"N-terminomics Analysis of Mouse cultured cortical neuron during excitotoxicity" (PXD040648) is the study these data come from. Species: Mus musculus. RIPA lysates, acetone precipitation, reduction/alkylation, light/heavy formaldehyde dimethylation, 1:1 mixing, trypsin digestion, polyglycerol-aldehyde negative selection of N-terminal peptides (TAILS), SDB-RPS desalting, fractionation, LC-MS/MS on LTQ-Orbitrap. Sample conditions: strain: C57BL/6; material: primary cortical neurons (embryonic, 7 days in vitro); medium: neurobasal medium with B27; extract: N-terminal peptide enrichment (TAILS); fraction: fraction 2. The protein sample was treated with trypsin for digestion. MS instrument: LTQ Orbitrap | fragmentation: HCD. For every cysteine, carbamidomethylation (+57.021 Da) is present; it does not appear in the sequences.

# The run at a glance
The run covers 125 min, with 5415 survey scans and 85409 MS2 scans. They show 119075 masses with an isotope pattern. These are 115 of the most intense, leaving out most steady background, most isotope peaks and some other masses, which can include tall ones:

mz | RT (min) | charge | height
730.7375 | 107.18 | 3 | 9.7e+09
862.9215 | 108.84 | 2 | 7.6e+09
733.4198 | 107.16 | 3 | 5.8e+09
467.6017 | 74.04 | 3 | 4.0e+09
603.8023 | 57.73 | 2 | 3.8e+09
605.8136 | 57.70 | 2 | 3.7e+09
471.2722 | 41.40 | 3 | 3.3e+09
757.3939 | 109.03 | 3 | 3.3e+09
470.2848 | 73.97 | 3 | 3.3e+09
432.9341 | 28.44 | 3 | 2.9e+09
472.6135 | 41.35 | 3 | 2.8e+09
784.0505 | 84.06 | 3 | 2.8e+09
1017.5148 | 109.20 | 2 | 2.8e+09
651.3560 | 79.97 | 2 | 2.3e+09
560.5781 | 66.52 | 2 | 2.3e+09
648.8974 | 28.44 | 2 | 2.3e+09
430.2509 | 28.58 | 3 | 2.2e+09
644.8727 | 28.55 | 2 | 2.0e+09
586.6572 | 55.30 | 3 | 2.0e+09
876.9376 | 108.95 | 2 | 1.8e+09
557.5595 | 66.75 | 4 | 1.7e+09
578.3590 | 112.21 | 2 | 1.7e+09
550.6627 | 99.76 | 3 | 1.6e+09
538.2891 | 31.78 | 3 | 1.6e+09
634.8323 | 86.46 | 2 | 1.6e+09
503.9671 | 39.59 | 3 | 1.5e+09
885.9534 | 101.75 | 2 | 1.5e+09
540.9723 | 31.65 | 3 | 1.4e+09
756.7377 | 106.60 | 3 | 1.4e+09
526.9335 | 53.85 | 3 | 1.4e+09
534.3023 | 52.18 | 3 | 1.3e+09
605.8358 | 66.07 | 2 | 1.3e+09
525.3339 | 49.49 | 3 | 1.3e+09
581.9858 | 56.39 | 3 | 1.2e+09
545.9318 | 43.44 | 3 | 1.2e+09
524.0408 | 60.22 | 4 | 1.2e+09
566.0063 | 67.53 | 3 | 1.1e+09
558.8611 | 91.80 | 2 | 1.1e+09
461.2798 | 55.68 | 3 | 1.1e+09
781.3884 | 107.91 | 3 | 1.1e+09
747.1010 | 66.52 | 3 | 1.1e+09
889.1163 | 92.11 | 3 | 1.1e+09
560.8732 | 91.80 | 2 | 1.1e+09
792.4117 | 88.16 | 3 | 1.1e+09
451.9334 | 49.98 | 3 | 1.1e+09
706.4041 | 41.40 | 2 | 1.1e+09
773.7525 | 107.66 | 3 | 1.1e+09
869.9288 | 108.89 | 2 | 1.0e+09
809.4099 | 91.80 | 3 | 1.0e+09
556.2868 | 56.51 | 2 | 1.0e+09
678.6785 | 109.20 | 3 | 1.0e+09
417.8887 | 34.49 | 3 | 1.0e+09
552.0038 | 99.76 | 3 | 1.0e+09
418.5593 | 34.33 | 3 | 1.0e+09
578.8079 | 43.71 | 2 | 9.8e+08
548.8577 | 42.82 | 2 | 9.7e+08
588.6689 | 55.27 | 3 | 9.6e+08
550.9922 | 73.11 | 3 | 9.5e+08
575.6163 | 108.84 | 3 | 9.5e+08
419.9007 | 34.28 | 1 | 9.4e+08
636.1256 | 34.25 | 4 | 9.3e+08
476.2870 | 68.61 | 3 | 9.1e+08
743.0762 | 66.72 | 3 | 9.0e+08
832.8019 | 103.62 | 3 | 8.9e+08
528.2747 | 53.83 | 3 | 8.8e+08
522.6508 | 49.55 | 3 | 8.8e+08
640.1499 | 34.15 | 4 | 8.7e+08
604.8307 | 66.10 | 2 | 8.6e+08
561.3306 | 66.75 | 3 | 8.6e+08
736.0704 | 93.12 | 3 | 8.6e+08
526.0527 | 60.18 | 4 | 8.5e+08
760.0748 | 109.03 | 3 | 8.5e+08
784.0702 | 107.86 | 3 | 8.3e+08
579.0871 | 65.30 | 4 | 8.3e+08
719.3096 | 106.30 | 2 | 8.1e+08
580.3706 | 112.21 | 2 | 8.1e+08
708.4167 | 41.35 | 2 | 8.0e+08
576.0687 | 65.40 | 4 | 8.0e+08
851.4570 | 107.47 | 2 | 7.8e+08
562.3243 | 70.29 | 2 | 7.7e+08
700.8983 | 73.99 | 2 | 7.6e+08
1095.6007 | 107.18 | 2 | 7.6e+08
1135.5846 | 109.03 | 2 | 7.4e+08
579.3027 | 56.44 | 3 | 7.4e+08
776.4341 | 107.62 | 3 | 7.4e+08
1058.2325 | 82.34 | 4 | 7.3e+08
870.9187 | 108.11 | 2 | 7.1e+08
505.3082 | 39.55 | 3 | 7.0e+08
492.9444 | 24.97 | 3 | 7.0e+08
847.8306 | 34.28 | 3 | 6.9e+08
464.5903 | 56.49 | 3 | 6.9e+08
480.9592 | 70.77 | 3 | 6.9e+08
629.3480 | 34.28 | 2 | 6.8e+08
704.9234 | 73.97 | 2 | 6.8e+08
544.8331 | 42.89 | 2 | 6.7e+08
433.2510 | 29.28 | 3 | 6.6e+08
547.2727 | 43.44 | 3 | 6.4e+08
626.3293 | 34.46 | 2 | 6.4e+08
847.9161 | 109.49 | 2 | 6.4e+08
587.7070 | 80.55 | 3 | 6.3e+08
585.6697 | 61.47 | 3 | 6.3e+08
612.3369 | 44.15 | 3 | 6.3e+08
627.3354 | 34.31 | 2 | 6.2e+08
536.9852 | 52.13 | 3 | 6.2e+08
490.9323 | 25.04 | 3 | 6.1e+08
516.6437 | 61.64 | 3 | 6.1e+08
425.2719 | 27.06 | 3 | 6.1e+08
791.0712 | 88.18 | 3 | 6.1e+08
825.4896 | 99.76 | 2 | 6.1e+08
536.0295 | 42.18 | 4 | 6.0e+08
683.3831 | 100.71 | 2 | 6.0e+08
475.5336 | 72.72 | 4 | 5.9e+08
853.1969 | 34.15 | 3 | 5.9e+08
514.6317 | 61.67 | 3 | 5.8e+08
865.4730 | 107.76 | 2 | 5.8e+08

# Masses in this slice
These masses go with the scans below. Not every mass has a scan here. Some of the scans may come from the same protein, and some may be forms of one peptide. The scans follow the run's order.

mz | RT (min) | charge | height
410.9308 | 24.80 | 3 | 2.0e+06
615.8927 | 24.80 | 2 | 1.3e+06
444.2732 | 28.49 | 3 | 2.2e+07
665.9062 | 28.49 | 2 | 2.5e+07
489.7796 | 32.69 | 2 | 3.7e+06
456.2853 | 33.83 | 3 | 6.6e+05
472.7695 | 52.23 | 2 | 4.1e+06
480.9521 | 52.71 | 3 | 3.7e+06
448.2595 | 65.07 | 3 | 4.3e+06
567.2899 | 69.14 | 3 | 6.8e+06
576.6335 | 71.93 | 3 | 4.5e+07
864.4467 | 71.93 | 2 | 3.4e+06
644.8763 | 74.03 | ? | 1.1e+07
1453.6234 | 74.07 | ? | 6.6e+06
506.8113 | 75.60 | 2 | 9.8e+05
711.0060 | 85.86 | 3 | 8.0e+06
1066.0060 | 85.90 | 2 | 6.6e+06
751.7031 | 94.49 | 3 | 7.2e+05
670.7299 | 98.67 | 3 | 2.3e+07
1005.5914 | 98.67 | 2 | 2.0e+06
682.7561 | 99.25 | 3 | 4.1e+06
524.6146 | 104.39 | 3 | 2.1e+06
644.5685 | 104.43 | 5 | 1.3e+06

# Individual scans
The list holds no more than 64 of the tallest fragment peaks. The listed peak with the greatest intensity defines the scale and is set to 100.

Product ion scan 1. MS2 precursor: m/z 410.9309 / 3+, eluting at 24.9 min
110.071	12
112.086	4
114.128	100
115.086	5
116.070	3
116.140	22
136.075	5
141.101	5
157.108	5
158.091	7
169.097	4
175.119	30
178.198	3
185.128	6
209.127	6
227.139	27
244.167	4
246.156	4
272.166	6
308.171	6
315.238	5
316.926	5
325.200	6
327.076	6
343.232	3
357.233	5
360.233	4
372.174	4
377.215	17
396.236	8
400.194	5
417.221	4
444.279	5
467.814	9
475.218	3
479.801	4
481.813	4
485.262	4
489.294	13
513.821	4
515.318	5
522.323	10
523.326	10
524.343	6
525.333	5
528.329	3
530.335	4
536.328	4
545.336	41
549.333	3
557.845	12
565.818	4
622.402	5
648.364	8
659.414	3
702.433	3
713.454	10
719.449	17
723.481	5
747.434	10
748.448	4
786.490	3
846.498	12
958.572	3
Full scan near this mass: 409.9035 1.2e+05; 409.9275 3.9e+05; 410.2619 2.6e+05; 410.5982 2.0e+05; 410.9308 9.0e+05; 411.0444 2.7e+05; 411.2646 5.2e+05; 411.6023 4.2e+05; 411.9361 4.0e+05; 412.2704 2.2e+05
Peak assignments: y1 +R (175.119), y3 +TT (377.215), y5 +K[Dimethyl]D (648.364), y6 +V (747.434), y7 +V (846.498), y9++ +SK[Dimethyl] (545.336), y1-H2O (157.108), y1-NH3 (158.091), y4-NH3 (475.218), y9-H2O++ (536.328), a1 (114.128), internal SK[Dimethyl] (244.167), internal SK[Dimethyl]V (343.232), immonium R-NH3 (112.086)
Best match: [Dimethyl]-LSK[Dimethyl]VVK[Dimethyl]DTTR
Est. probability: 90%

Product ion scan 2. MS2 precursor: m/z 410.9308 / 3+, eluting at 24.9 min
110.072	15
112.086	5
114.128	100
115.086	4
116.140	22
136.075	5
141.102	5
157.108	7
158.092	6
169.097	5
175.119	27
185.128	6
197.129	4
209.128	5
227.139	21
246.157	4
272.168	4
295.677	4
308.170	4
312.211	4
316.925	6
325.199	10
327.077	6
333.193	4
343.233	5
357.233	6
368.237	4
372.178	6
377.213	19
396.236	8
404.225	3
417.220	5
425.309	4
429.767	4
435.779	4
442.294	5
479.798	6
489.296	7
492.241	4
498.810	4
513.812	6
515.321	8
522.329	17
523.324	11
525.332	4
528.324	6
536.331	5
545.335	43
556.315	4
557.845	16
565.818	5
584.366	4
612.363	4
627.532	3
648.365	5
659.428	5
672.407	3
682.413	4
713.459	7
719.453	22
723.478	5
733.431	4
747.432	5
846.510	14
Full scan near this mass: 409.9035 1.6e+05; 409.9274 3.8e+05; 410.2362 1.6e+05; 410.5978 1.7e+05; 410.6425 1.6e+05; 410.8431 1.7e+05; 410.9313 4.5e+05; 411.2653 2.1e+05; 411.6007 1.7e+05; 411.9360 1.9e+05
Same precursor as scan 1 and at about the same time. Recurring here: scan 1's y1, y3, y5, y6, y7 and y9++.
Peak assignments: y1 +R (175.119), y3 +TT (377.213), y4 +D (492.241), y5 +K[Dimethyl] (648.365), y6 +V (747.432), y7 +V (846.510), y9++ +SK[Dimethyl] (545.335), y1-H2O (157.108), y1-NH3 (158.092), y9-H2O++ (536.331), a1 (114.128), internal SK[Dimethyl]V (343.233), immonium R-NH3 (112.086)
Best match: [Dimethyl]-LSK[Dimethyl]VVK[Dimethyl]DTTR
Est. probability: 90%

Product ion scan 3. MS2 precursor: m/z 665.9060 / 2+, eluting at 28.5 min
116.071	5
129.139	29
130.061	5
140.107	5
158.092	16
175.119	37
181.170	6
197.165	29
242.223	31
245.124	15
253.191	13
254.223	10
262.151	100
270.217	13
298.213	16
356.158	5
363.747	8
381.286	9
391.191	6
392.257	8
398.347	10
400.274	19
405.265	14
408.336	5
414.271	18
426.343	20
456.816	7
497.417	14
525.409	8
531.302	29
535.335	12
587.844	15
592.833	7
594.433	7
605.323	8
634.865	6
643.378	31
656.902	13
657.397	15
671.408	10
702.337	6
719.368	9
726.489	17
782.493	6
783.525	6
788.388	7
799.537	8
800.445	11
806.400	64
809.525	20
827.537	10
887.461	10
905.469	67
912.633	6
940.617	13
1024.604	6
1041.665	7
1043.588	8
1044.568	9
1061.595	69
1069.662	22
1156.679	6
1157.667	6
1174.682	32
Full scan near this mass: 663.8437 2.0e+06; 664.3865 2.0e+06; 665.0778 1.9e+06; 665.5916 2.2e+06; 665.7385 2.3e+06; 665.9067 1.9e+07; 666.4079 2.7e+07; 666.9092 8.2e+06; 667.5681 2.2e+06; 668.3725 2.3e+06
Peak assignments: y1 +R (175.119), y2 +S (262.151), y3 +E (391.191), y5 +TL (605.323), y6 +N (719.368), y7 +S (806.400), y8 +V (905.469), y9 +K[Dimethyl] (1061.595), y9++ (531.302), y10 +I (1174.682), y10++ (587.844), b2 +[Dimethyl]-KI (270.217), b3 +K[Dimethyl] (426.343), b4 +V (525.409), b6 +SN (726.489), b6++ (363.747), b7 +T (827.537), b7++ (414.271), b8 +L (940.617), b9 +E (1069.662), b9++ (535.335), y1-NH3 (158.092), y2-NH3 (245.124), y6-NH3 (702.337), y7-H2O (788.388), y8-H2O (887.461), y9-H2O (1043.588), y9-NH3 (1044.568), b2-NH3 (253.191), b3-H2O (408.336), b5-H2O (594.433), b5-NH3++ (298.213), b7-H2O (809.525), b7-H2O++ (405.265), a1 (129.139), a2 (242.223), a3 (398.347), a4 (497.417), a7 (799.537), a9 (1041.665), p-H2O++ (656.902), p-NH3++ (657.397)
Best match: [Dimethyl]-KIK[Dimethyl]VSNTLESR
Est. probability: 80%
Lower-ranked matches: K[Dimethyl]IK[Dimethyl]VSNTLESR (10%)
The doubt is over which residue is modified.

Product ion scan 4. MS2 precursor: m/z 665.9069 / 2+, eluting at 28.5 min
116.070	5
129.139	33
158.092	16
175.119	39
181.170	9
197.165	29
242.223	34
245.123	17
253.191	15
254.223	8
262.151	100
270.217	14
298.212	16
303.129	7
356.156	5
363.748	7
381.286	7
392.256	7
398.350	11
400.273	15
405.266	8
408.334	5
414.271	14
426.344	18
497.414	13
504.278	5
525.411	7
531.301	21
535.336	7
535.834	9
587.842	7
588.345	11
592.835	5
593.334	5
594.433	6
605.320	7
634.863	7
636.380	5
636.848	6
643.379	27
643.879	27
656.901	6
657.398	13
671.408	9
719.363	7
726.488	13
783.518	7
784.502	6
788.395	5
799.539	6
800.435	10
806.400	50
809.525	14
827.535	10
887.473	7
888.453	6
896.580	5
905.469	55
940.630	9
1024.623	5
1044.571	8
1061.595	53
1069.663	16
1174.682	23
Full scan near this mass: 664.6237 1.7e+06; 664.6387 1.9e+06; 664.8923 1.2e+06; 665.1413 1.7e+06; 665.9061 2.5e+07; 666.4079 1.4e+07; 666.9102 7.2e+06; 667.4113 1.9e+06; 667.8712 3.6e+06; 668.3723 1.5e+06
Peak assignments: y1 +R (175.119), y2 +S (262.151), y4 +LE (504.278), y5 +T (605.320), y6 +N (719.363), y7 +S (806.400), y8 +V (905.469), y9 +K[Dimethyl] (1061.595), y9++ (531.301), y10 +I (1174.682), y10++ (587.842), b2 +[Dimethyl]-KI (270.217), b3 +K[Dimethyl] (426.344), b4 +V (525.411), b6 +SN (726.488), b6++ (363.748), b7 +T (827.535), b7++ (414.271), b9 +LE (1069.663), b9++ (535.336), y1-NH3 (158.092), y2-NH3 (245.123), y7-H2O (788.395), y9-NH3 (1044.571), b2-NH3 (253.191), b3-H2O (408.334), b5-H2O (594.433), b5-NH3++ (298.212), b7-H2O (809.525), b7-H2O++ (405.266), a1 (129.139), a2 (242.223), a3 (398.350), a4 (497.414), a7 (799.539), p-H2O++ (656.901), p-NH3++ (657.398), internal SNT (303.129), b9++ iso1 (535.834)
Best match: [Dimethyl]-KIK[Dimethyl]VSNTLESR
Est. probability: 70%
Lower-ranked matches: K[Dimethyl]IK[Dimethyl]VSNTLESR (20%)
The doubt is over which residue is modified.

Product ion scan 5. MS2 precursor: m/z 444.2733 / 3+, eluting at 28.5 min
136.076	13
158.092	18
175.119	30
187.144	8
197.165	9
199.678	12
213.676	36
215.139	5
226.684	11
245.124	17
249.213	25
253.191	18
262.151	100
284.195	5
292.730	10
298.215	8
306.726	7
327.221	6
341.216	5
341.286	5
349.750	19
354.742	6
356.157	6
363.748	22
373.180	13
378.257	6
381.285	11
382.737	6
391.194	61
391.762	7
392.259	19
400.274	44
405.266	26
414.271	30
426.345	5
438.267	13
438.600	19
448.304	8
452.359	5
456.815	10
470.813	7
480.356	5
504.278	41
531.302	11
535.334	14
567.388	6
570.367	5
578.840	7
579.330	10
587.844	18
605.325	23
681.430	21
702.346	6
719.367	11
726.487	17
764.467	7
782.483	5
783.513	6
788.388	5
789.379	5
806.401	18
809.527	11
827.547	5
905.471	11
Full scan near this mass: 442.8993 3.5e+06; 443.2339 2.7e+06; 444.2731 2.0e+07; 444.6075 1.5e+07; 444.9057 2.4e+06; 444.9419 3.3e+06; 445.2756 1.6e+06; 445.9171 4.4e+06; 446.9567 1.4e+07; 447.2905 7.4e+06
Peak assignments: y1 +R (175.119), y2 +S (262.151), y3 +E (391.194), y4 +L (504.278), y5 +T (605.325), y6 +N (719.367), y7 +S (806.401), y8 +V (905.471), y9++ +K[Dimethyl] (531.302), y10++ +I (587.844), b3 +K[Dimethyl]IK[Dimethyl] (426.345), b3++ (213.676), b5++ +VS (306.726), b6 +N (726.487), b6++ (363.748), b7++ +T (414.271), b8++ +L (470.813), b9++ +E (535.334), y1-NH3 (158.092), y2-NH3 (245.124), y3-H2O (373.180), y6-NH3 (702.346), y7-H2O (788.388), y7-NH3 (789.379), y10-NH3++ (579.330), b2-NH3 (253.191), b5-NH3++ (298.215), b6-H2O++ (354.742), b7-H2O (809.527), b7-H2O++ (405.266), p-H2O+++ (438.267), p-NH3+++ (438.600), internal TL-CO (187.144), internal TL (215.139)
Best match: K[Dimethyl]IK[Dimethyl]VSNTLESR
Est. probability: 45%
Lower-ranked matches: [Dimethyl]-KIK[Dimethyl]VSNTLESR (40%)
The doubt is over which residue is modified.

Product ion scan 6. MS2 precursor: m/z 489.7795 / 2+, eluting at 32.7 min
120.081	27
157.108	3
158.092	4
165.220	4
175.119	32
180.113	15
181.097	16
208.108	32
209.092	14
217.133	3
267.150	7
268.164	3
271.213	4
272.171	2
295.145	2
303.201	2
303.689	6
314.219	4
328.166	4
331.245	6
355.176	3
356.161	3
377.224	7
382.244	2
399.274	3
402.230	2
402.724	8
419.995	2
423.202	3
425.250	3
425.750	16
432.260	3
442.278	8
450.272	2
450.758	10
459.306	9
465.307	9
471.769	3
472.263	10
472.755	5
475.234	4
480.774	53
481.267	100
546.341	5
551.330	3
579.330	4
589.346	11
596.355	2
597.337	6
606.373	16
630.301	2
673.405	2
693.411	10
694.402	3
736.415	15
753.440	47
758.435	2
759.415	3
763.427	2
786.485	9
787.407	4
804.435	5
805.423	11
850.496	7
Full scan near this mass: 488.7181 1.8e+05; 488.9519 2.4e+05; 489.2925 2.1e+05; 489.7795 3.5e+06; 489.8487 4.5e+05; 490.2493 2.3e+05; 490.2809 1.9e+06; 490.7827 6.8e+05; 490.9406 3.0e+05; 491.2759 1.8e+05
Peak assignments: y1 +R (175.119), y2 +K[Dimethyl] (331.245), y3 +Q (459.306), y4 +F (606.373), y4++ (303.689), y5 +F (753.440), y5++ (377.224), y6 +P (850.496), y6++ (425.750), b6 (804.435), b6++ (402.724), y1-H2O (157.108), y1-NH3 (158.092), y2-NH3 (314.219), y3-NH3 (442.278), y4-NH3 (589.346), y5-NH3 (736.415), b2-H2O (208.108), b2-NH3 (209.092), b3-H2O (355.176), b3-NH3 (356.161), b5-H2O (630.301), b6-NH3 (787.407), p-H2O++ (480.774), p-NH3++ (481.267), internal FF-CO (267.150), internal FF (295.145), internal FFQ (423.202), internal FQK[Dimethyl] (432.260), internal FFQK[Dimethyl] (579.330), immonium F (120.081)
Best match: QPFFQK[Dimethyl]R
Est. probability: 90%

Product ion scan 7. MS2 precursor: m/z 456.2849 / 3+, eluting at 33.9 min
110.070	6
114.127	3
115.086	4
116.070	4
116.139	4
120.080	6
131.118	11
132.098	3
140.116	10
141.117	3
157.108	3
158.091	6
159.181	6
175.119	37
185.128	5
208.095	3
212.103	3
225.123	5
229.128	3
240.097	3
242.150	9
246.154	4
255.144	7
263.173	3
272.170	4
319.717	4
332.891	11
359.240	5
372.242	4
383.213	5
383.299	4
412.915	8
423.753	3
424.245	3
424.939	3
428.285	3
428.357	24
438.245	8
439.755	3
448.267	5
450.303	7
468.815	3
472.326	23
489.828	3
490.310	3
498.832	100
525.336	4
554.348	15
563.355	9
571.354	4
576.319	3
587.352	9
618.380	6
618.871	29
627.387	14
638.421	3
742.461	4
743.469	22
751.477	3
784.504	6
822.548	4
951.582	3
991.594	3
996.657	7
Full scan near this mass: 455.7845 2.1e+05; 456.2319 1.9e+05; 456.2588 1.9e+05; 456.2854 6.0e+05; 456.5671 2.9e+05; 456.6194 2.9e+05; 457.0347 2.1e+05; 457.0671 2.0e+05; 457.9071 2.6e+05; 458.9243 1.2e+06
Peak assignments: y1 +R (175.119), y2 +A (246.154), y3 +I (359.240), y4 +L (472.326), y5 +D (587.352), y6++ +K[Dimethyl] (372.242), y7++ +K[Dimethyl] (450.303), y8 +P (996.657), y8++ (498.832), y8+++ (332.891), y9++ +E (563.355), y10++ +Q (627.387), b2 +LQ (242.150), b7++ (448.267), y1-H2O (157.108), y1-NH3 (158.091), y2-NH3 (229.128), y8-H2O++ (489.828), y9-H2O++ (554.348), y10-H2O++ (618.380), y10-NH3++ (618.871), b2-NH3 (225.123), b7-NH3++ (439.755), internal IA (185.128), internal K[Dimethyl]K[Dimethyl]D (428.285), internal PK[Dimethyl]K[Dimethyl]DL (638.421)
Best match: LQEPK[Dimethyl]K[Dimethyl]DLIAR
Est. probability: 90%

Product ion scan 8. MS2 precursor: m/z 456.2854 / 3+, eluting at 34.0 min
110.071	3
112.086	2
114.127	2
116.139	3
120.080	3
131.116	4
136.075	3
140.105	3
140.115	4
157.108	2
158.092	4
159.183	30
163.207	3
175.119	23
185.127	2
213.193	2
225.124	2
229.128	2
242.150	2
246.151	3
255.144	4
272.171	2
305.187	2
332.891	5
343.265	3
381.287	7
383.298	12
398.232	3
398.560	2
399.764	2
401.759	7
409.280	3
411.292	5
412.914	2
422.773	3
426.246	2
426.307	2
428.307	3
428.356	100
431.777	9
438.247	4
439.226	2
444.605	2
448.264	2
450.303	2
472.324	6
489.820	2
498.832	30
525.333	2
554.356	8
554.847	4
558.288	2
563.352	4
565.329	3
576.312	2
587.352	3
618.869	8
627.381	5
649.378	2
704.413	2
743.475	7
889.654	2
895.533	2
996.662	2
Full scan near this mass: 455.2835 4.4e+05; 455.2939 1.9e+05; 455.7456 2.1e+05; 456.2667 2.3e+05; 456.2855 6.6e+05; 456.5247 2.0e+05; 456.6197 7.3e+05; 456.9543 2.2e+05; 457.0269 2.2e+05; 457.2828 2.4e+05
The same precursor as scan 7 and at about the same time. The peaks in common include that scan's y4, y5, y7++, y8, y8++, y8+++, y9++ and y10++.
Peak assignments: y1 +R (175.119), y4 +LIA (472.324), y5 +D (587.352), y6 +K[Dimethyl] (743.475), y7++ +K[Dimethyl] (450.303), y8 +P (996.662), y8++ (498.832), y8+++ (332.891), y9++ +E (563.352), y10++ +Q (627.381), b2 +LQ (242.150), b7 (895.533), b7++ (448.264), y1-H2O (157.108), y1-NH3 (158.092), y2-NH3 (229.128), y8-H2O++ (489.820), y9-H2O++ (554.356), y9-NH3++ (554.847), y10-NH3++ (618.869), b2-NH3 (225.124), immonium R-NH3 (112.086)
Best match: LQEPK[Dimethyl]K[Dimethyl]DLIAR
Est. probability: 90%

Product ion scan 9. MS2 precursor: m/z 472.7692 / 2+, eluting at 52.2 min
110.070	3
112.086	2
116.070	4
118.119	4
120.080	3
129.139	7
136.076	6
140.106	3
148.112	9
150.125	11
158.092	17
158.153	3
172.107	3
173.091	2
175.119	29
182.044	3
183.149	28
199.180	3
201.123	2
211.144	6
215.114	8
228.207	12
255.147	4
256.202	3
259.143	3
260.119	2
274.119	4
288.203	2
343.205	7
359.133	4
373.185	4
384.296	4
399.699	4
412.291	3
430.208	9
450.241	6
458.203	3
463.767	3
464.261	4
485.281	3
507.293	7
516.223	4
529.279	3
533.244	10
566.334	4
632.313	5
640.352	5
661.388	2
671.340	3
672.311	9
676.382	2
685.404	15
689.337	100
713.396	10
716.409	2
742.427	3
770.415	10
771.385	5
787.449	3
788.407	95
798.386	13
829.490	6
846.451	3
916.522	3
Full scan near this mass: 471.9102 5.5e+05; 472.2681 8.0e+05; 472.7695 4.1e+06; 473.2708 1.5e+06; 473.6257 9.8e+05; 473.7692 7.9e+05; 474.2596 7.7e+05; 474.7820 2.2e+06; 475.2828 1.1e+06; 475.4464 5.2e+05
Peak assignments: no ion series assigned
Best match: no reliable match

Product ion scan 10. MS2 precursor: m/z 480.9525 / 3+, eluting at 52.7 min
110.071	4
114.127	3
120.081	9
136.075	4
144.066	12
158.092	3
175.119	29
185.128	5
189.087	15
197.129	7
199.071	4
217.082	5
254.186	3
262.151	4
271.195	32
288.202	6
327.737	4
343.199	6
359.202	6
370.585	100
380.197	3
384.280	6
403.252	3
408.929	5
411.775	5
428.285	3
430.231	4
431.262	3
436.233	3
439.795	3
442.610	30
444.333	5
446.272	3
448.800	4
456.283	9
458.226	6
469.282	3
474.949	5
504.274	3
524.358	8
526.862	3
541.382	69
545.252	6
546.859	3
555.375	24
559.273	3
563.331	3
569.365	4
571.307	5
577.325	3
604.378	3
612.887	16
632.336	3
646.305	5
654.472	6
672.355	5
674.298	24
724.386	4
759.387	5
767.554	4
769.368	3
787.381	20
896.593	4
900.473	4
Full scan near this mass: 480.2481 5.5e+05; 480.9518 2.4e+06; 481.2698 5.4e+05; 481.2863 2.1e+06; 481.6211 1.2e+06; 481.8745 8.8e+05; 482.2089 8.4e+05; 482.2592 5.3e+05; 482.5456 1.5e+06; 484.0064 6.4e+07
Peak assignments: y1 +R (175.119), y2 +I (288.202), y3 +K[Dimethyl] (444.333), y4 +P (541.382), y4++ (271.195), y5 +L (654.472), y5++ (327.737), y6 +L (767.554), y6++ (384.280), y7 +E (896.593), y7++ (448.800), y8++ +K[Dimethyl] (526.862), y9++ +G (555.375), y9+++ (370.585), y10++ +D (612.887), y10+++ (408.929), y11+++ +T (442.610), b2 +DT (217.082), b5 +DGK[Dimethyl] (545.252), b6 +E (674.298), b7 +L (787.381), b8 +L (900.473), b10++ +PK[Dimethyl] (577.325), y1-NH3 (158.092), y4-NH3 (524.358), y7-H2O++ (439.795), y9-NH3++ (546.859), y10-NH3++ (604.378), b2-H2O (199.071), b7-H2O (769.368), a2 (189.087), a6 (646.305), a7 (759.387), p-H2O+++ (474.949), internal PK[Dimethyl] (254.186), internal GK[Dimethyl]E (343.199), internal TDGK[Dimethyl] (430.231), internal GK[Dimethyl]EL (456.283), internal DGK[Dimethyl]E (458.226)
Best match: DTDGK[Dimethyl]ELLPK[Dimethyl]IR
Est. probability: 90%

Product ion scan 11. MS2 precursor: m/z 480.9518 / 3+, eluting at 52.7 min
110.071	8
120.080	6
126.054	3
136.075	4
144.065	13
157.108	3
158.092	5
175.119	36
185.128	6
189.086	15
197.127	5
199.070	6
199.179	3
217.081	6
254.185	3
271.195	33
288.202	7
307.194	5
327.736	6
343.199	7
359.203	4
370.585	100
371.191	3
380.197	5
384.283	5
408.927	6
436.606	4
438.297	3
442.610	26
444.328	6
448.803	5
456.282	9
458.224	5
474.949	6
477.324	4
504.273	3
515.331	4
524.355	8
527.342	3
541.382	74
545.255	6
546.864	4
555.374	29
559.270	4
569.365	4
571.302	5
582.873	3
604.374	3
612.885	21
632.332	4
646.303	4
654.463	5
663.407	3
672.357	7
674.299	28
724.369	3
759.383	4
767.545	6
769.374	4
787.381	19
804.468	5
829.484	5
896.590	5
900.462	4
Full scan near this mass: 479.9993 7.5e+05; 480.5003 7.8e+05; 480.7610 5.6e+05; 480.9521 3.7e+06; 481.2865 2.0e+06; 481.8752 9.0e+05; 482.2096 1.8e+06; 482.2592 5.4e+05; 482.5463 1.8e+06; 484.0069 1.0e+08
Same precursor as scan 10 and at about the same time. Recurring here: that scan's y6++, y7, y7++, y9++, y9+++, y10++, y10+++ and y11+++.
Peak assignments: y1 +R (175.119), y2 +I (288.202), y3 +K[Dimethyl] (444.328), y4 +P (541.382), y4++ (271.195), y5 +L (654.463), y5++ (327.736), y6 +L (767.545), y6++ (384.283), y7 +E (896.590), y7++ (448.803), y9++ +GK[Dimethyl] (555.374), y9+++ (370.585), y10++ +D (612.885), y10+++ (408.927), y11++ +T (663.407), y11+++ (442.610), b2 +DT (217.081), b5 +DGK[Dimethyl] (545.255), b6 +E (674.299), b7 +L (787.381), b8 +L (900.462), y1-H2O (157.108), y1-NH3 (158.092), y4-NH3 (524.355), y9-NH3++ (546.864), y10-NH3++ (604.374), b2-H2O (199.070), b7-H2O (769.374), a2 (189.086), a6 (646.303), a7 (759.383), p-H2O+++ (474.949), internal PK[Dimethyl] (254.185), internal GK[Dimethyl]E (343.199), internal GK[Dimethyl]EL (456.282), internal DGK[Dimethyl]E (458.224)
Best match: DTDGK[Dimethyl]ELLPK[Dimethyl]IR
Est. probability: 90%

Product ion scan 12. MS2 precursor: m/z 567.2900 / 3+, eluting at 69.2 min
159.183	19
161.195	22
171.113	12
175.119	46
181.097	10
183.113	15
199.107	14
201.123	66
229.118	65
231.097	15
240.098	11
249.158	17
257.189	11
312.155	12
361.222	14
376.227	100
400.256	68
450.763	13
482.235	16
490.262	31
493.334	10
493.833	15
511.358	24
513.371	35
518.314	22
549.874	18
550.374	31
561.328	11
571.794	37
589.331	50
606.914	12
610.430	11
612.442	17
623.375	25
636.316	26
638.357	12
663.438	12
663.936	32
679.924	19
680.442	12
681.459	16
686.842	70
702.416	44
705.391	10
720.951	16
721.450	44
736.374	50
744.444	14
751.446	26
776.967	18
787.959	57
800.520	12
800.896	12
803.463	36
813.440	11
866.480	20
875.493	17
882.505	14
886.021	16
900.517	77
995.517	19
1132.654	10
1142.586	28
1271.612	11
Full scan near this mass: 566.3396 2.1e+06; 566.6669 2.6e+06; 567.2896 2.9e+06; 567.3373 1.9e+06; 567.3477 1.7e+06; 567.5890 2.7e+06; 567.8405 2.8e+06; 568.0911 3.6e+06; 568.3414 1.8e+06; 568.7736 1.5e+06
Peak assignments: y1 +R (175.119), y4 +SGY (482.235), y5 +K[Dimethyl] (638.357), y6 +I (751.446), y6++ (376.227), y7 +D (866.480), y8 +E (995.517), y9 +F (1142.586), y9++ (571.794), y10++ +E (636.316), y11++ +T (686.842), y12++ +V (736.374), y13++ +E (800.896), b2 +VE (229.118), a2 (201.123)
Best match: VEVTEFEDIK[Dimethyl]SGYR
Est. probability: 90%

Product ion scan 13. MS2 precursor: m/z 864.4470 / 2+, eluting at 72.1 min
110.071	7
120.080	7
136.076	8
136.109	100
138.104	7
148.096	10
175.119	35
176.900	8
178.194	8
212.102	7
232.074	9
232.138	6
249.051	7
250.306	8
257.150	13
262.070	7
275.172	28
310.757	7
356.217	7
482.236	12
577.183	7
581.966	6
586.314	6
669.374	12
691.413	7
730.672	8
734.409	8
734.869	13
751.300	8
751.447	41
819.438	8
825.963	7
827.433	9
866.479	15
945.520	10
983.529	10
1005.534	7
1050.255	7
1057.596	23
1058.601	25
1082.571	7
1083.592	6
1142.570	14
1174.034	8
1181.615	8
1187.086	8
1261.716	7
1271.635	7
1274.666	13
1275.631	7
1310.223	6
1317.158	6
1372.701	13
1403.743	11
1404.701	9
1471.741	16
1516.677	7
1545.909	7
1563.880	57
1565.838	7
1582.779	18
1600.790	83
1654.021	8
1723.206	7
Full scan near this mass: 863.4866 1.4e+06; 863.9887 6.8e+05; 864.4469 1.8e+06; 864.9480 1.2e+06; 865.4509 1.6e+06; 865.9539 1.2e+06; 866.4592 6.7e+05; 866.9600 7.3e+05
Relative to scan 12, this peptide measures about 28.03 Da heavier. The peaks in common include that scan's y1, y4, y6, y7 and y9. Moved by the same mass: scan 12's b2 to 257.150.
Peak assignments: y1 +R (175.119), y4 +SGY (482.236), y6 +IK[Dimethyl] (751.447), y7 +D (866.479), y9 +FE (1142.570), y10 +E (1271.635), y11 +T (1372.701), y12 +V (1471.741), y13 +E (1600.790), b2 +[Dimethyl]-VE (257.150), b3 +V (356.217), b5 +TE (586.314), y6-NH3 (734.409), y13-H2O (1582.779), immonium F (120.080), immonium Y (136.076)
Best match: [Dimethyl]-VEVTEFEDIK[Dimethyl]SGYR
Est. probability: 90%

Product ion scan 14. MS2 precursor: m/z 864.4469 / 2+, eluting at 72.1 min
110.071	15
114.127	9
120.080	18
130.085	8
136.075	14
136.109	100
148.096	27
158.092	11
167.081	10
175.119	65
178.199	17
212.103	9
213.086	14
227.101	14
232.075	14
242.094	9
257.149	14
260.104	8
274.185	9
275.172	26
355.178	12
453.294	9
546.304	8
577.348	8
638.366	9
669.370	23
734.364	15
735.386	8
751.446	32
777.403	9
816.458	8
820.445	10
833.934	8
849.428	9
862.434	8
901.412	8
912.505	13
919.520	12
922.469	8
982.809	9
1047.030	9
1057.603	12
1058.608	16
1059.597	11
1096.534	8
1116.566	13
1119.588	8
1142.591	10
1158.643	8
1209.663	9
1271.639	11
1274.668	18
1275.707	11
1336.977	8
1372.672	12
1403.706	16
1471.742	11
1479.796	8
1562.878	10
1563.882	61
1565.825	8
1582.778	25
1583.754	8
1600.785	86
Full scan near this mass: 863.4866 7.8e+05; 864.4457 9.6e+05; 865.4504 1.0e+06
The same precursor as scan 13 and at about the same time. Recurring here: that scan's b2, y1, y6, y9, y10, y11, y12 and y13.
Peak assignments: y1 +R (175.119), y5 (638.366), y6 +I (751.446), y9 +FED (1142.591), y10 +E (1271.639), y11 +T (1372.672), y12 +V (1471.742), y13 +E (1600.785), b2 +[Dimethyl]-VE (257.149), b13++ (777.403), y1-NH3 (158.092), y13-H2O (1582.778), y13-NH3 (1583.754), immonium F (120.080), immonium Y (136.075)
Best match: [Dimethyl]-VEVTEFEDIK[Dimethyl]SGYR
Est. probability: 90%

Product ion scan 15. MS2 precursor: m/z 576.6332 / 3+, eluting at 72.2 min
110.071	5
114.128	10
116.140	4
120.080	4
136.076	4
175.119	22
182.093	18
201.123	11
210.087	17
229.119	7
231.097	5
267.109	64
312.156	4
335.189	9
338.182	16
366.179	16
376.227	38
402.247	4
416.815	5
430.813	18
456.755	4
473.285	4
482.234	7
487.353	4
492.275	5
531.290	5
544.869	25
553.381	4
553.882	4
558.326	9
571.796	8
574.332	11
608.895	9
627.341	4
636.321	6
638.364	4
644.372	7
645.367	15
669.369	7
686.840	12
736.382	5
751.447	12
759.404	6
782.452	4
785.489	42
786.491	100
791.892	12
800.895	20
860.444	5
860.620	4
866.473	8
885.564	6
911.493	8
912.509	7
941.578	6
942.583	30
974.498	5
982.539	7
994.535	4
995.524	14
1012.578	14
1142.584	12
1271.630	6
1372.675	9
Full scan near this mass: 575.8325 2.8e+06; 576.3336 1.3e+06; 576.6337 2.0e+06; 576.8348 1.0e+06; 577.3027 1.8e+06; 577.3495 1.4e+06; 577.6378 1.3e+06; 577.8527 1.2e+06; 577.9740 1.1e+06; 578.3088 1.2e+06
Same neutral mass as scan 14, in a different charge state and at about the same time. Shared peaks include scan 14's y1, y5, y6, y9, y10 and y11.
Peak assignments: y1 +R (175.119), y2 +Y (338.182), y4 +SG (482.234), y5 +K[Dimethyl] (638.364), y6 +I (751.447), y6++ (376.227), y7 +D (866.473), y8 +E (995.524), y9 +F (1142.584), y9++ (571.796), y10 +E (1271.630), y10++ (636.321), y11 +T (1372.675), y11++ (686.840), y12++ +V (736.382), y13++ +E (800.895), y13-H2O++ (791.892), immonium F (120.080), immonium Y (136.076)
Best match: [Dimethyl]-VEVTEFEDIK[Dimethyl]SGYR
Est. probability: 90%

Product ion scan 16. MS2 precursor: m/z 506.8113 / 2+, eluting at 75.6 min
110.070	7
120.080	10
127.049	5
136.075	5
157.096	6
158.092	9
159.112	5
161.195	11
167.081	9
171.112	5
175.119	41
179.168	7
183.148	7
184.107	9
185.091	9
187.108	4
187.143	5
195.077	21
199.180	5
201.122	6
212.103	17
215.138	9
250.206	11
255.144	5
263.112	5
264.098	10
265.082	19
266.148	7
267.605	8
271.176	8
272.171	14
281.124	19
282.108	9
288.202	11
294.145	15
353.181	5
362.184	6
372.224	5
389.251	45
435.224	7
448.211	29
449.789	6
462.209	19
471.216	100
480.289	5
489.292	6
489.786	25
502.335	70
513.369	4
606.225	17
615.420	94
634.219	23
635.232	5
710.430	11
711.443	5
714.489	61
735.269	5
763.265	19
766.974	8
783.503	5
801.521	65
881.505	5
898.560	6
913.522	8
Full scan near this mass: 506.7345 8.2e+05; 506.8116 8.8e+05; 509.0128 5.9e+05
Peak assignments: y1 +R (175.119), y2 +L (288.202), y3 +T (389.251), y4 +L (502.335), y5 +L (615.420), y6 +V (714.489), y7 +S (801.521), y8++ +P (449.789), b2 +NP (212.103), y1-NH3 (158.092), y2-NH3 (271.176), y3-NH3 (372.224), y7-H2O (783.503), b2-NH3 (195.077), b3-H2O (281.124), b3-NH3 (282.108), a2 (184.107), internal PS-CO (157.096), internal SV-CO (159.112), internal PS-H2O (167.081), internal PS (185.091), internal SV (187.108), internal LT-CO (187.143), internal LT (215.138)
Best match: NPSVLLTLR
Est. probability: 99%

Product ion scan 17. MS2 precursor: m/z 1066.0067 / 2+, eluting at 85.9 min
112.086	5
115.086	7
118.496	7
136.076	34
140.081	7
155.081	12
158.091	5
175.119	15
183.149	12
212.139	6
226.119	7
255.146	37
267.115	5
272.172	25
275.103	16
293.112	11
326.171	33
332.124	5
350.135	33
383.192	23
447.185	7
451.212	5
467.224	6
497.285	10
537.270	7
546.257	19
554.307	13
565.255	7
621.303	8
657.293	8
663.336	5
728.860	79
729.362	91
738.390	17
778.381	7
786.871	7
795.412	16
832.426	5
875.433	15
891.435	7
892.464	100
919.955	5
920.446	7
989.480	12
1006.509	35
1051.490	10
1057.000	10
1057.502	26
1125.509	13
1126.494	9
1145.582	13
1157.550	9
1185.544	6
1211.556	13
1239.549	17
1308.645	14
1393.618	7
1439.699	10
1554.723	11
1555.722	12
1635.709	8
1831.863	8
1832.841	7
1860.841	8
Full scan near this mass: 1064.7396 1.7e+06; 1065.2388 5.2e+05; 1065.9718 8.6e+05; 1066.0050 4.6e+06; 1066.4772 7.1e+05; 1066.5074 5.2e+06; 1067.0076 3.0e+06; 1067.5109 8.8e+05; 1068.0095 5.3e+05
Peak assignments: y1 +R (175.119), y2 +P (272.172), y4 +PQ (497.285), y5 +G (554.307), y7 +PS (738.390), y8 +G (795.412), y9 +P (892.464), y10 +N (1006.509), y12++ +YR (663.336), y13++ +M (728.860), y16++ +PLD (891.435), y17++ +G (919.955), b2 +[Acetyl]-SY (293.112), b3 +G (350.135), b4 +P (447.185), b9 (1125.509), b10 +N (1239.549), b12 +PG (1393.618), y1-NH3 (158.091), y2-NH3 (255.146), y8-NH3 (778.381), y9-NH3 (875.433), y10-NH3 (989.480), y11-NH3 (1145.582), y12-NH3 (1308.645), y13-NH3 (1439.699), y14-NH3 (1554.723), b2-H2O (275.103), b3-H2O (332.124), b6-H2O (657.293), a10 (1211.556), p-H2O++ (1057.000), p-NH3++ (1057.502), internal GP (155.081), internal PQ (226.119), internal PLD (326.171), internal GPLD (383.192), internal MYR (451.212), internal PSGPQ (467.224), internal MYRN (565.255), immonium R-NH3 (112.086), immonium Y (136.076), y13++ iso1 (729.362), y14-NH3 iso1 (1555.722)
Best match: [Acetyl]-SYGPLDMYRNPGPSGPQPR
Est. probability: 99%

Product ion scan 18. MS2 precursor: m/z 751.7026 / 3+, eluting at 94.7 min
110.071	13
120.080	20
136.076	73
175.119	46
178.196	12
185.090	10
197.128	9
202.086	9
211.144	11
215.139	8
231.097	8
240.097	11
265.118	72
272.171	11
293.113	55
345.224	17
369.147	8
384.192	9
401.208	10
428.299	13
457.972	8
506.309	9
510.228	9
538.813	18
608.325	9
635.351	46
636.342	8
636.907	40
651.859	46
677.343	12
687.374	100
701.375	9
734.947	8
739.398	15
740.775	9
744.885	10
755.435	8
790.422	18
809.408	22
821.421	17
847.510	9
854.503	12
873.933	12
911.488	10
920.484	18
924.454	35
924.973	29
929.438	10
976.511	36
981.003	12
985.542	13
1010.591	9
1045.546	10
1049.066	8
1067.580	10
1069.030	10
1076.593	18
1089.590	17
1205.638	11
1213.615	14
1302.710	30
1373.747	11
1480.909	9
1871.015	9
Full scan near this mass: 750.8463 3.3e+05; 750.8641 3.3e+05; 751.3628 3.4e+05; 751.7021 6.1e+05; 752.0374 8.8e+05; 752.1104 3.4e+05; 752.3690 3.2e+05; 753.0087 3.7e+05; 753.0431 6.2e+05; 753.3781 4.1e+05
Peak assignments: y1 +R (175.119), y4 +IAF (506.309), y5 +E (635.351), y7 +AD (821.421), y8 +V (920.484), y9 +K[Dimethyl] (1076.593), y9++ (538.813), y10 +E (1205.638), y11 +P (1302.710), y11++ (651.859), y12 +A (1373.747), y12++ (687.374), y13++ +D (744.885), y14++ +E (809.408), y15++ +E (873.933), y16++ +T (924.454), y17++ +I (981.003), b2 +YE (293.113), a2 (265.118), internal IT-H2O (197.128), internal IT (215.139), internal TE (231.097), immonium F (120.080), immonium Y (136.076)
Best match: YEITEEDAPEK[Dimethyl]VADEIAFR
Est. probability: 90%

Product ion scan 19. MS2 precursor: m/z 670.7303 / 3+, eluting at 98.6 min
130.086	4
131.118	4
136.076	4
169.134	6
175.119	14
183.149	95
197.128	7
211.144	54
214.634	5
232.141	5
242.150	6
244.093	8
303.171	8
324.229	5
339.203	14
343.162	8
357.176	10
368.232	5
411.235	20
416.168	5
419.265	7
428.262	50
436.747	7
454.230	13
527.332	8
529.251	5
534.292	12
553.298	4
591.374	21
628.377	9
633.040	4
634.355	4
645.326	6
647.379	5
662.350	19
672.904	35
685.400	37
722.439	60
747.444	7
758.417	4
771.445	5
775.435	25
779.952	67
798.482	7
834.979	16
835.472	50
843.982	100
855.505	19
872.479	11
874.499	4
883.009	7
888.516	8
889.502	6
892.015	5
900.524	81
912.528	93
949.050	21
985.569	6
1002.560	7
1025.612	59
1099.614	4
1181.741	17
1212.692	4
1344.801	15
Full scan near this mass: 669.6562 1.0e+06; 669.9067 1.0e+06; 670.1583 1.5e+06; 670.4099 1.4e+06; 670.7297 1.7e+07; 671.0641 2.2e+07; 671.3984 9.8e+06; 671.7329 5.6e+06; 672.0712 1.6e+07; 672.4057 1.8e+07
Peak assignments: y1 +R (175.119), y2 +G (232.141), y4 +PV (428.262), y4++ (214.634), y5 +V (527.332), y6 +T (628.377), y7 +G (685.400), y8 +I (798.482), y9 +G (855.505), y10 +G (912.528), y11 +I (1025.612), y12 +K[Dimethyl] (1181.741), y12++ (591.374), y13 +Y (1344.801), y13++ (672.904), y14++ +V (722.439), y15++ +D (779.952), y16++ +Q (843.982), y17++ +L (900.524), y18++ +P (949.050), y18+++ (633.040), b2 +LP (211.144), b3 +L (324.229), b8 (985.569), b11 +IGG (1212.692), y4-NH3 (411.235), y15-NH3++ (771.445), y16-H2O++ (834.979), y16-NH3++ (835.472), y17-NH3++ (892.015), a2 (183.149), internal VP-CO (169.134), internal VP (197.128), internal LQ (242.150), internal QD (244.093), internal PLQ (339.203), internal QDV (343.162), internal LQD (357.176), internal VYK[Dimethyl] (419.265), internal PLQD (454.230), internal DVYK[Dimethyl] (534.292), internal PLQDV (553.298), immonium Y (136.076)
Best match: LPLQDVYK[Dimethyl]IGGIGTVPVGR
Est. probability: 90%

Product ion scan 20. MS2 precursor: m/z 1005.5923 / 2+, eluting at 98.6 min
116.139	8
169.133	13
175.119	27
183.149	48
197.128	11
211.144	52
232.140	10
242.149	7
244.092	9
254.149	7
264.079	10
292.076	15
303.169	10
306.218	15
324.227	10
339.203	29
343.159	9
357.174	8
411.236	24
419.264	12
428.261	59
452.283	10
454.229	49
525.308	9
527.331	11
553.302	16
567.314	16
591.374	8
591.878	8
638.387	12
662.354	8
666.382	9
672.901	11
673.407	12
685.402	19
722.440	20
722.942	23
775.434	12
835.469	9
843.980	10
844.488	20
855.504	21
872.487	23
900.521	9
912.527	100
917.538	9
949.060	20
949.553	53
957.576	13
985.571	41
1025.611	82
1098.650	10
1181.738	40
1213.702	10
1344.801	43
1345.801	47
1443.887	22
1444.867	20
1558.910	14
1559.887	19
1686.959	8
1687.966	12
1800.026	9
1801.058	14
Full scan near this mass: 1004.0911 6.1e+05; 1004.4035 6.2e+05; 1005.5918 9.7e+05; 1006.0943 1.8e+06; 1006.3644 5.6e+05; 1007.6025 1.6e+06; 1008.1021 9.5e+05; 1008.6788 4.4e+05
The same neutral mass as scan 19, at another charge and at about the same time. Shared peaks include that scan's y12, y12++, y13, y13++, y14++, y16++, y17++ and y18++.
Peak assignments: y1 +R (175.119), y2 +G (232.140), y4 +PV (428.261), y5 +V (527.331), y7 +GT (685.402), y9 +GI (855.504), y10 +G (912.527), y11 +I (1025.611), y12 +K[Dimethyl] (1181.738), y12++ (591.374), y13 +Y (1344.801), y13++ (672.901), y14 +V (1443.887), y14++ (722.440), y15 +D (1558.910), y16 +Q (1686.959), y16++ (843.980), y17 +L (1800.026), y17++ (900.521), y18++ +P (949.060), b2 +LP (211.144), b3 +L (324.227), b4 +Q (452.283), b5 +D (567.314), b6 +V (666.382), b8 +YK[Dimethyl] (985.571), b9 +I (1098.650), y4-NH3 (411.236), y16-NH3++ (835.469), b3-H2O (306.218), a2 (183.149), a6 (638.387), a8 (957.576), internal VP-CO (169.133), internal VP (197.128), internal LQ (242.149), internal QD (244.092), internal PVG (254.149), internal PLQ (339.203), internal QDV (343.159), internal LQD (357.174), internal VYK[Dimethyl] (419.264), internal PLQD (454.229), y12++ iso1 (591.878), y13++ iso1 (673.407), y14++ iso1 (722.942), y16++ iso1 (844.488), y13 iso1 (1345.801), y16 iso1 (1687.966)
Best match: LPLQDVYK[Dimethyl]IGGIGTVPVGR
Est. probability: 90%

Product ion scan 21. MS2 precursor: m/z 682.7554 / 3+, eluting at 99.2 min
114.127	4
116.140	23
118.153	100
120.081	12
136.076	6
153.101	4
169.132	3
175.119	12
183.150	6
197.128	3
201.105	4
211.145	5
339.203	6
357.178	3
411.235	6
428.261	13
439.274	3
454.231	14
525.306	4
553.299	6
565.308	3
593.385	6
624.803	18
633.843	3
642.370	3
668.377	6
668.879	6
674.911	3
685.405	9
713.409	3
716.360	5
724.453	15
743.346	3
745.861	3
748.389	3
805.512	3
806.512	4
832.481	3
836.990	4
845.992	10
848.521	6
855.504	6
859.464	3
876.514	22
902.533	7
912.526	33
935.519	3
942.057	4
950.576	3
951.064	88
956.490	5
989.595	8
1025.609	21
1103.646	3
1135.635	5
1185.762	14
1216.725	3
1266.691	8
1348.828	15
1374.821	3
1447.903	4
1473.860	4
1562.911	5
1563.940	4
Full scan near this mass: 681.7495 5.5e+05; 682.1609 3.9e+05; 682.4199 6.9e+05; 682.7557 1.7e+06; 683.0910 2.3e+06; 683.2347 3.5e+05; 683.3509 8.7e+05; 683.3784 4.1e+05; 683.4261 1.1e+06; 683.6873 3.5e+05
Relative to scan 20, this peptide measures about 36.07 Da heavier. Shared peaks include that scan's y1, y4, y7, y9, y10 and y11.
Peak assignments: y1 +R (175.119), y4 +PVG (428.261), y7 +GTV (685.405), y9 +GI (855.504), y10 +G (912.526), y11 +I (1025.609), y12 +K[Dimethyl:2H(4)] (1185.762), y12++ (593.385), y13 +Y (1348.828), y13++ (674.911), y14 +V (1447.903), y14++ (724.453), y15 +D (1562.911), y16++ +Q (845.992), y17++ +L (902.533), y18++ +P (951.064), y4-NH3 (411.235), y7-NH3 (668.377), y16-H2O++ (836.990), y18-H2O++ (942.057), a1 (118.153), internal VP-CO (169.132), internal PL-CO (183.150), internal VP (197.128), internal PL (211.145), internal PLQ (339.203), internal LQD (357.178), internal PLQD (454.231), internal PLQDV (553.299), internal PLQDVY (716.360), immonium Y (136.076)
Best match: [Dimethyl:2H(4)]-LPLQDVYK[Dimethyl:2H(4)]IGGIGTVPVGR
Est. probability: 90%

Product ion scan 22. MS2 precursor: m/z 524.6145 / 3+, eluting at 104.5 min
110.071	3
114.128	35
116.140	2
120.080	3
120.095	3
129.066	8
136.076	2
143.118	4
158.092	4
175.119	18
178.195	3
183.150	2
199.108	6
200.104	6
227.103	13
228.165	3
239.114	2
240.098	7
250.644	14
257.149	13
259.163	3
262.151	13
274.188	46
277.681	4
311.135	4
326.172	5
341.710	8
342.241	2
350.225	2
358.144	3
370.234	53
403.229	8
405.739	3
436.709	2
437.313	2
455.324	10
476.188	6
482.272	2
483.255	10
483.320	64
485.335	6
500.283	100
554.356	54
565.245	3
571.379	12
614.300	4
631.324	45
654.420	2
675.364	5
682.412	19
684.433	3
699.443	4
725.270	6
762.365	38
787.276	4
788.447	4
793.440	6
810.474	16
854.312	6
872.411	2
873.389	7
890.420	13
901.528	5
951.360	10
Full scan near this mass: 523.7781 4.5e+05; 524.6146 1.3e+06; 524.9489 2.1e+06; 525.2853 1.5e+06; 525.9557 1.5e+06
Peak assignments: y1 +R (175.119), y2 +V (274.188), y3 +E (403.229), y4 +P (500.283), y4++ (250.644), y5 +M (631.324), y6 +M (762.365), y7 +Q (890.420), b2 +[Dimethyl]-LD (257.149), b3 +L (370.234), b4 +I (483.320), b5 +A (554.356), b6 +Q (682.412), b7 +Q (810.474), y1-NH3 (158.092), y4-H2O (482.272), y4-NH3 (483.255), y5-NH3 (614.300), y7-H2O (872.411), y7-NH3 (873.389), y7-H2O++ (436.709), b7-NH3 (793.440), a1 (114.128), a3 (342.241), a4 (455.324), a6 (654.420), internal PE-CO (199.108), internal AQ (200.104), internal PE (227.103), internal PEV (326.172), internal MPE (358.144)
Best match: [Dimethyl]-LDLIAQQMMPEVR
Est. probability: 90%

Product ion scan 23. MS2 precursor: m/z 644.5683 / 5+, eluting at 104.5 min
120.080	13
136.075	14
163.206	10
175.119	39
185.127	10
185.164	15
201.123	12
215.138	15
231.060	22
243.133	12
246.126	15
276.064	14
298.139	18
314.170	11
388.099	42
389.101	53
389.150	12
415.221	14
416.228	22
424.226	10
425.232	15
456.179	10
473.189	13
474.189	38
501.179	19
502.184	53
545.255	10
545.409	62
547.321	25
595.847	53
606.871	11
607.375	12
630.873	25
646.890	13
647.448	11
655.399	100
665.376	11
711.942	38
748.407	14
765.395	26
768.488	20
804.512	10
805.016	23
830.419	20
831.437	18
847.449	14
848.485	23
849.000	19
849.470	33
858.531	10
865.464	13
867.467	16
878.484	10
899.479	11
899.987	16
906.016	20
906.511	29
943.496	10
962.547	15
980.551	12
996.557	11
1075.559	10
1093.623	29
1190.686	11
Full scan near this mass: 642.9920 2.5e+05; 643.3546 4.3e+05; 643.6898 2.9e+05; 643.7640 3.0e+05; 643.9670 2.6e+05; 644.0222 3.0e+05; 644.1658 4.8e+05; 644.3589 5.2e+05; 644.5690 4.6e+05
Peak assignments: y1 +R (175.119), y4 +K[Dimethyl:2H(4)]PL (545.409), y7 +PTD (858.531), y10++ +PTR (606.871), y11++ +P (655.399), y12++ +L (711.942), y13++ +I (768.488), y14++ +C (848.485), y15++ +D (906.016), y16++ +L (962.547), y11-NH3++ (646.890), internal LEA (314.170), internal LDC (389.150), y10++ iso1 (607.375), y15++ iso1 (906.511)
Best match: [Dimethyl:2H(4)]-K[Dimethyl:2H(4)]DGSASGTTLLEALDCILPPTRPTDK[Dimethyl:2H(4)]PLR
Est. probability: 40%

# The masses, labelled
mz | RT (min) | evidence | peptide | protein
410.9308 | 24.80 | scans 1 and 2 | [Dimethyl]-LSK[Dimethyl]VVK[Dimethyl]DTTR | Atp6v1e1
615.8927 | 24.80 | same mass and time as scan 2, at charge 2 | [Dimethyl]-LSK[Dimethyl]VVK[Dimethyl]DTTR | Atp6v1e1
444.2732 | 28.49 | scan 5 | K[Dimethyl]IK[Dimethyl]VSNTLESR (site uncertain) | Atp6v1e1 (or a close relative)
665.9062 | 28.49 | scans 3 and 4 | [Dimethyl]-KIK[Dimethyl]VSNTLESR (site uncertain) | Atp6v1e1 (or a close relative)
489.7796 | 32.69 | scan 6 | QPFFQK[Dimethyl]R | Set
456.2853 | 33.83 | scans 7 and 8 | LQEPK[Dimethyl]K[Dimethyl]DLIAR | Phax
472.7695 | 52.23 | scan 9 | not assigned | -
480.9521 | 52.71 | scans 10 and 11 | DTDGK[Dimethyl]ELLPK[Dimethyl]IR | Pgd
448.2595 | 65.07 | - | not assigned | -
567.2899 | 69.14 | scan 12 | VEVTEFEDIK[Dimethyl]SGYR | Set
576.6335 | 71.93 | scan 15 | [Dimethyl]-VEVTEFEDIK[Dimethyl]SGYR | Set
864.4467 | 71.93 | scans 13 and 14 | [Dimethyl]-VEVTEFEDIK[Dimethyl]SGYR | Set
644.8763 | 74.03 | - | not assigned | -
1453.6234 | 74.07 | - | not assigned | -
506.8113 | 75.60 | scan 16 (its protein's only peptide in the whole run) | NPSVLLTLR | Pepd (rests on one peptide)
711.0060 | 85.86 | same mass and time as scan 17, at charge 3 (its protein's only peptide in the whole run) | [Acetyl]-SYGPLDMYRNPGPSGPQPR | Stx12 (rests on one peptide)
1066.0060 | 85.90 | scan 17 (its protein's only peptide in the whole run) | [Acetyl]-SYGPLDMYRNPGPSGPQPR | Stx12 (rests on one peptide)
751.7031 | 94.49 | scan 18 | YEITEEDAPEK[Dimethyl]VADEIAFR | Phax
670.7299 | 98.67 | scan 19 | LPLQDVYK[Dimethyl]IGGIGTVPVGR | Eef1a1 (or a close relative)
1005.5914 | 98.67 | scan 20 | LPLQDVYK[Dimethyl]IGGIGTVPVGR | Eef1a1 (or a close relative)
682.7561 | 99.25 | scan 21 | [Dimethyl:2H(4)]-LPLQDVYK[Dimethyl:2H(4)]IGGIGTVPVGR | Eef1a1 (or a close relative)
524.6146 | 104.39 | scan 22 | [Dimethyl]-LDLIAQQMMPEVR | Atp6v1e1
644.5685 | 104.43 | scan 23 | [Dimethyl:2H(4)]-K[Dimethyl:2H(4)]DGSASGTTLLEALDCILPPTRPTDK[Dimethyl:2H(4)]PLR (only a guess) | Eef1a1, if the peptide is right

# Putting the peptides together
- Scans 1, 2, 3, 4, 5 and 22: 3 peptides of V-type proton ATPase subunit E 1 (Atp6v1e1, P50518). These scans cover residues 102-111 and 189-212 of its 226 residues. 1 of the peptides could also come from a close relative.
- Scans 6, 12, 13, 14 and 15: 2 peptides of Protein SET (Set, Q9EQU5). These scans cover residues 77-83 and 122-135 of its 289 residues.
- Scans 7, 8 and 18: 2 peptides of Phosphorylated adapter RNA export protein (Phax, Q9JJT9). These scans cover residues 210-239 of its 385 residues.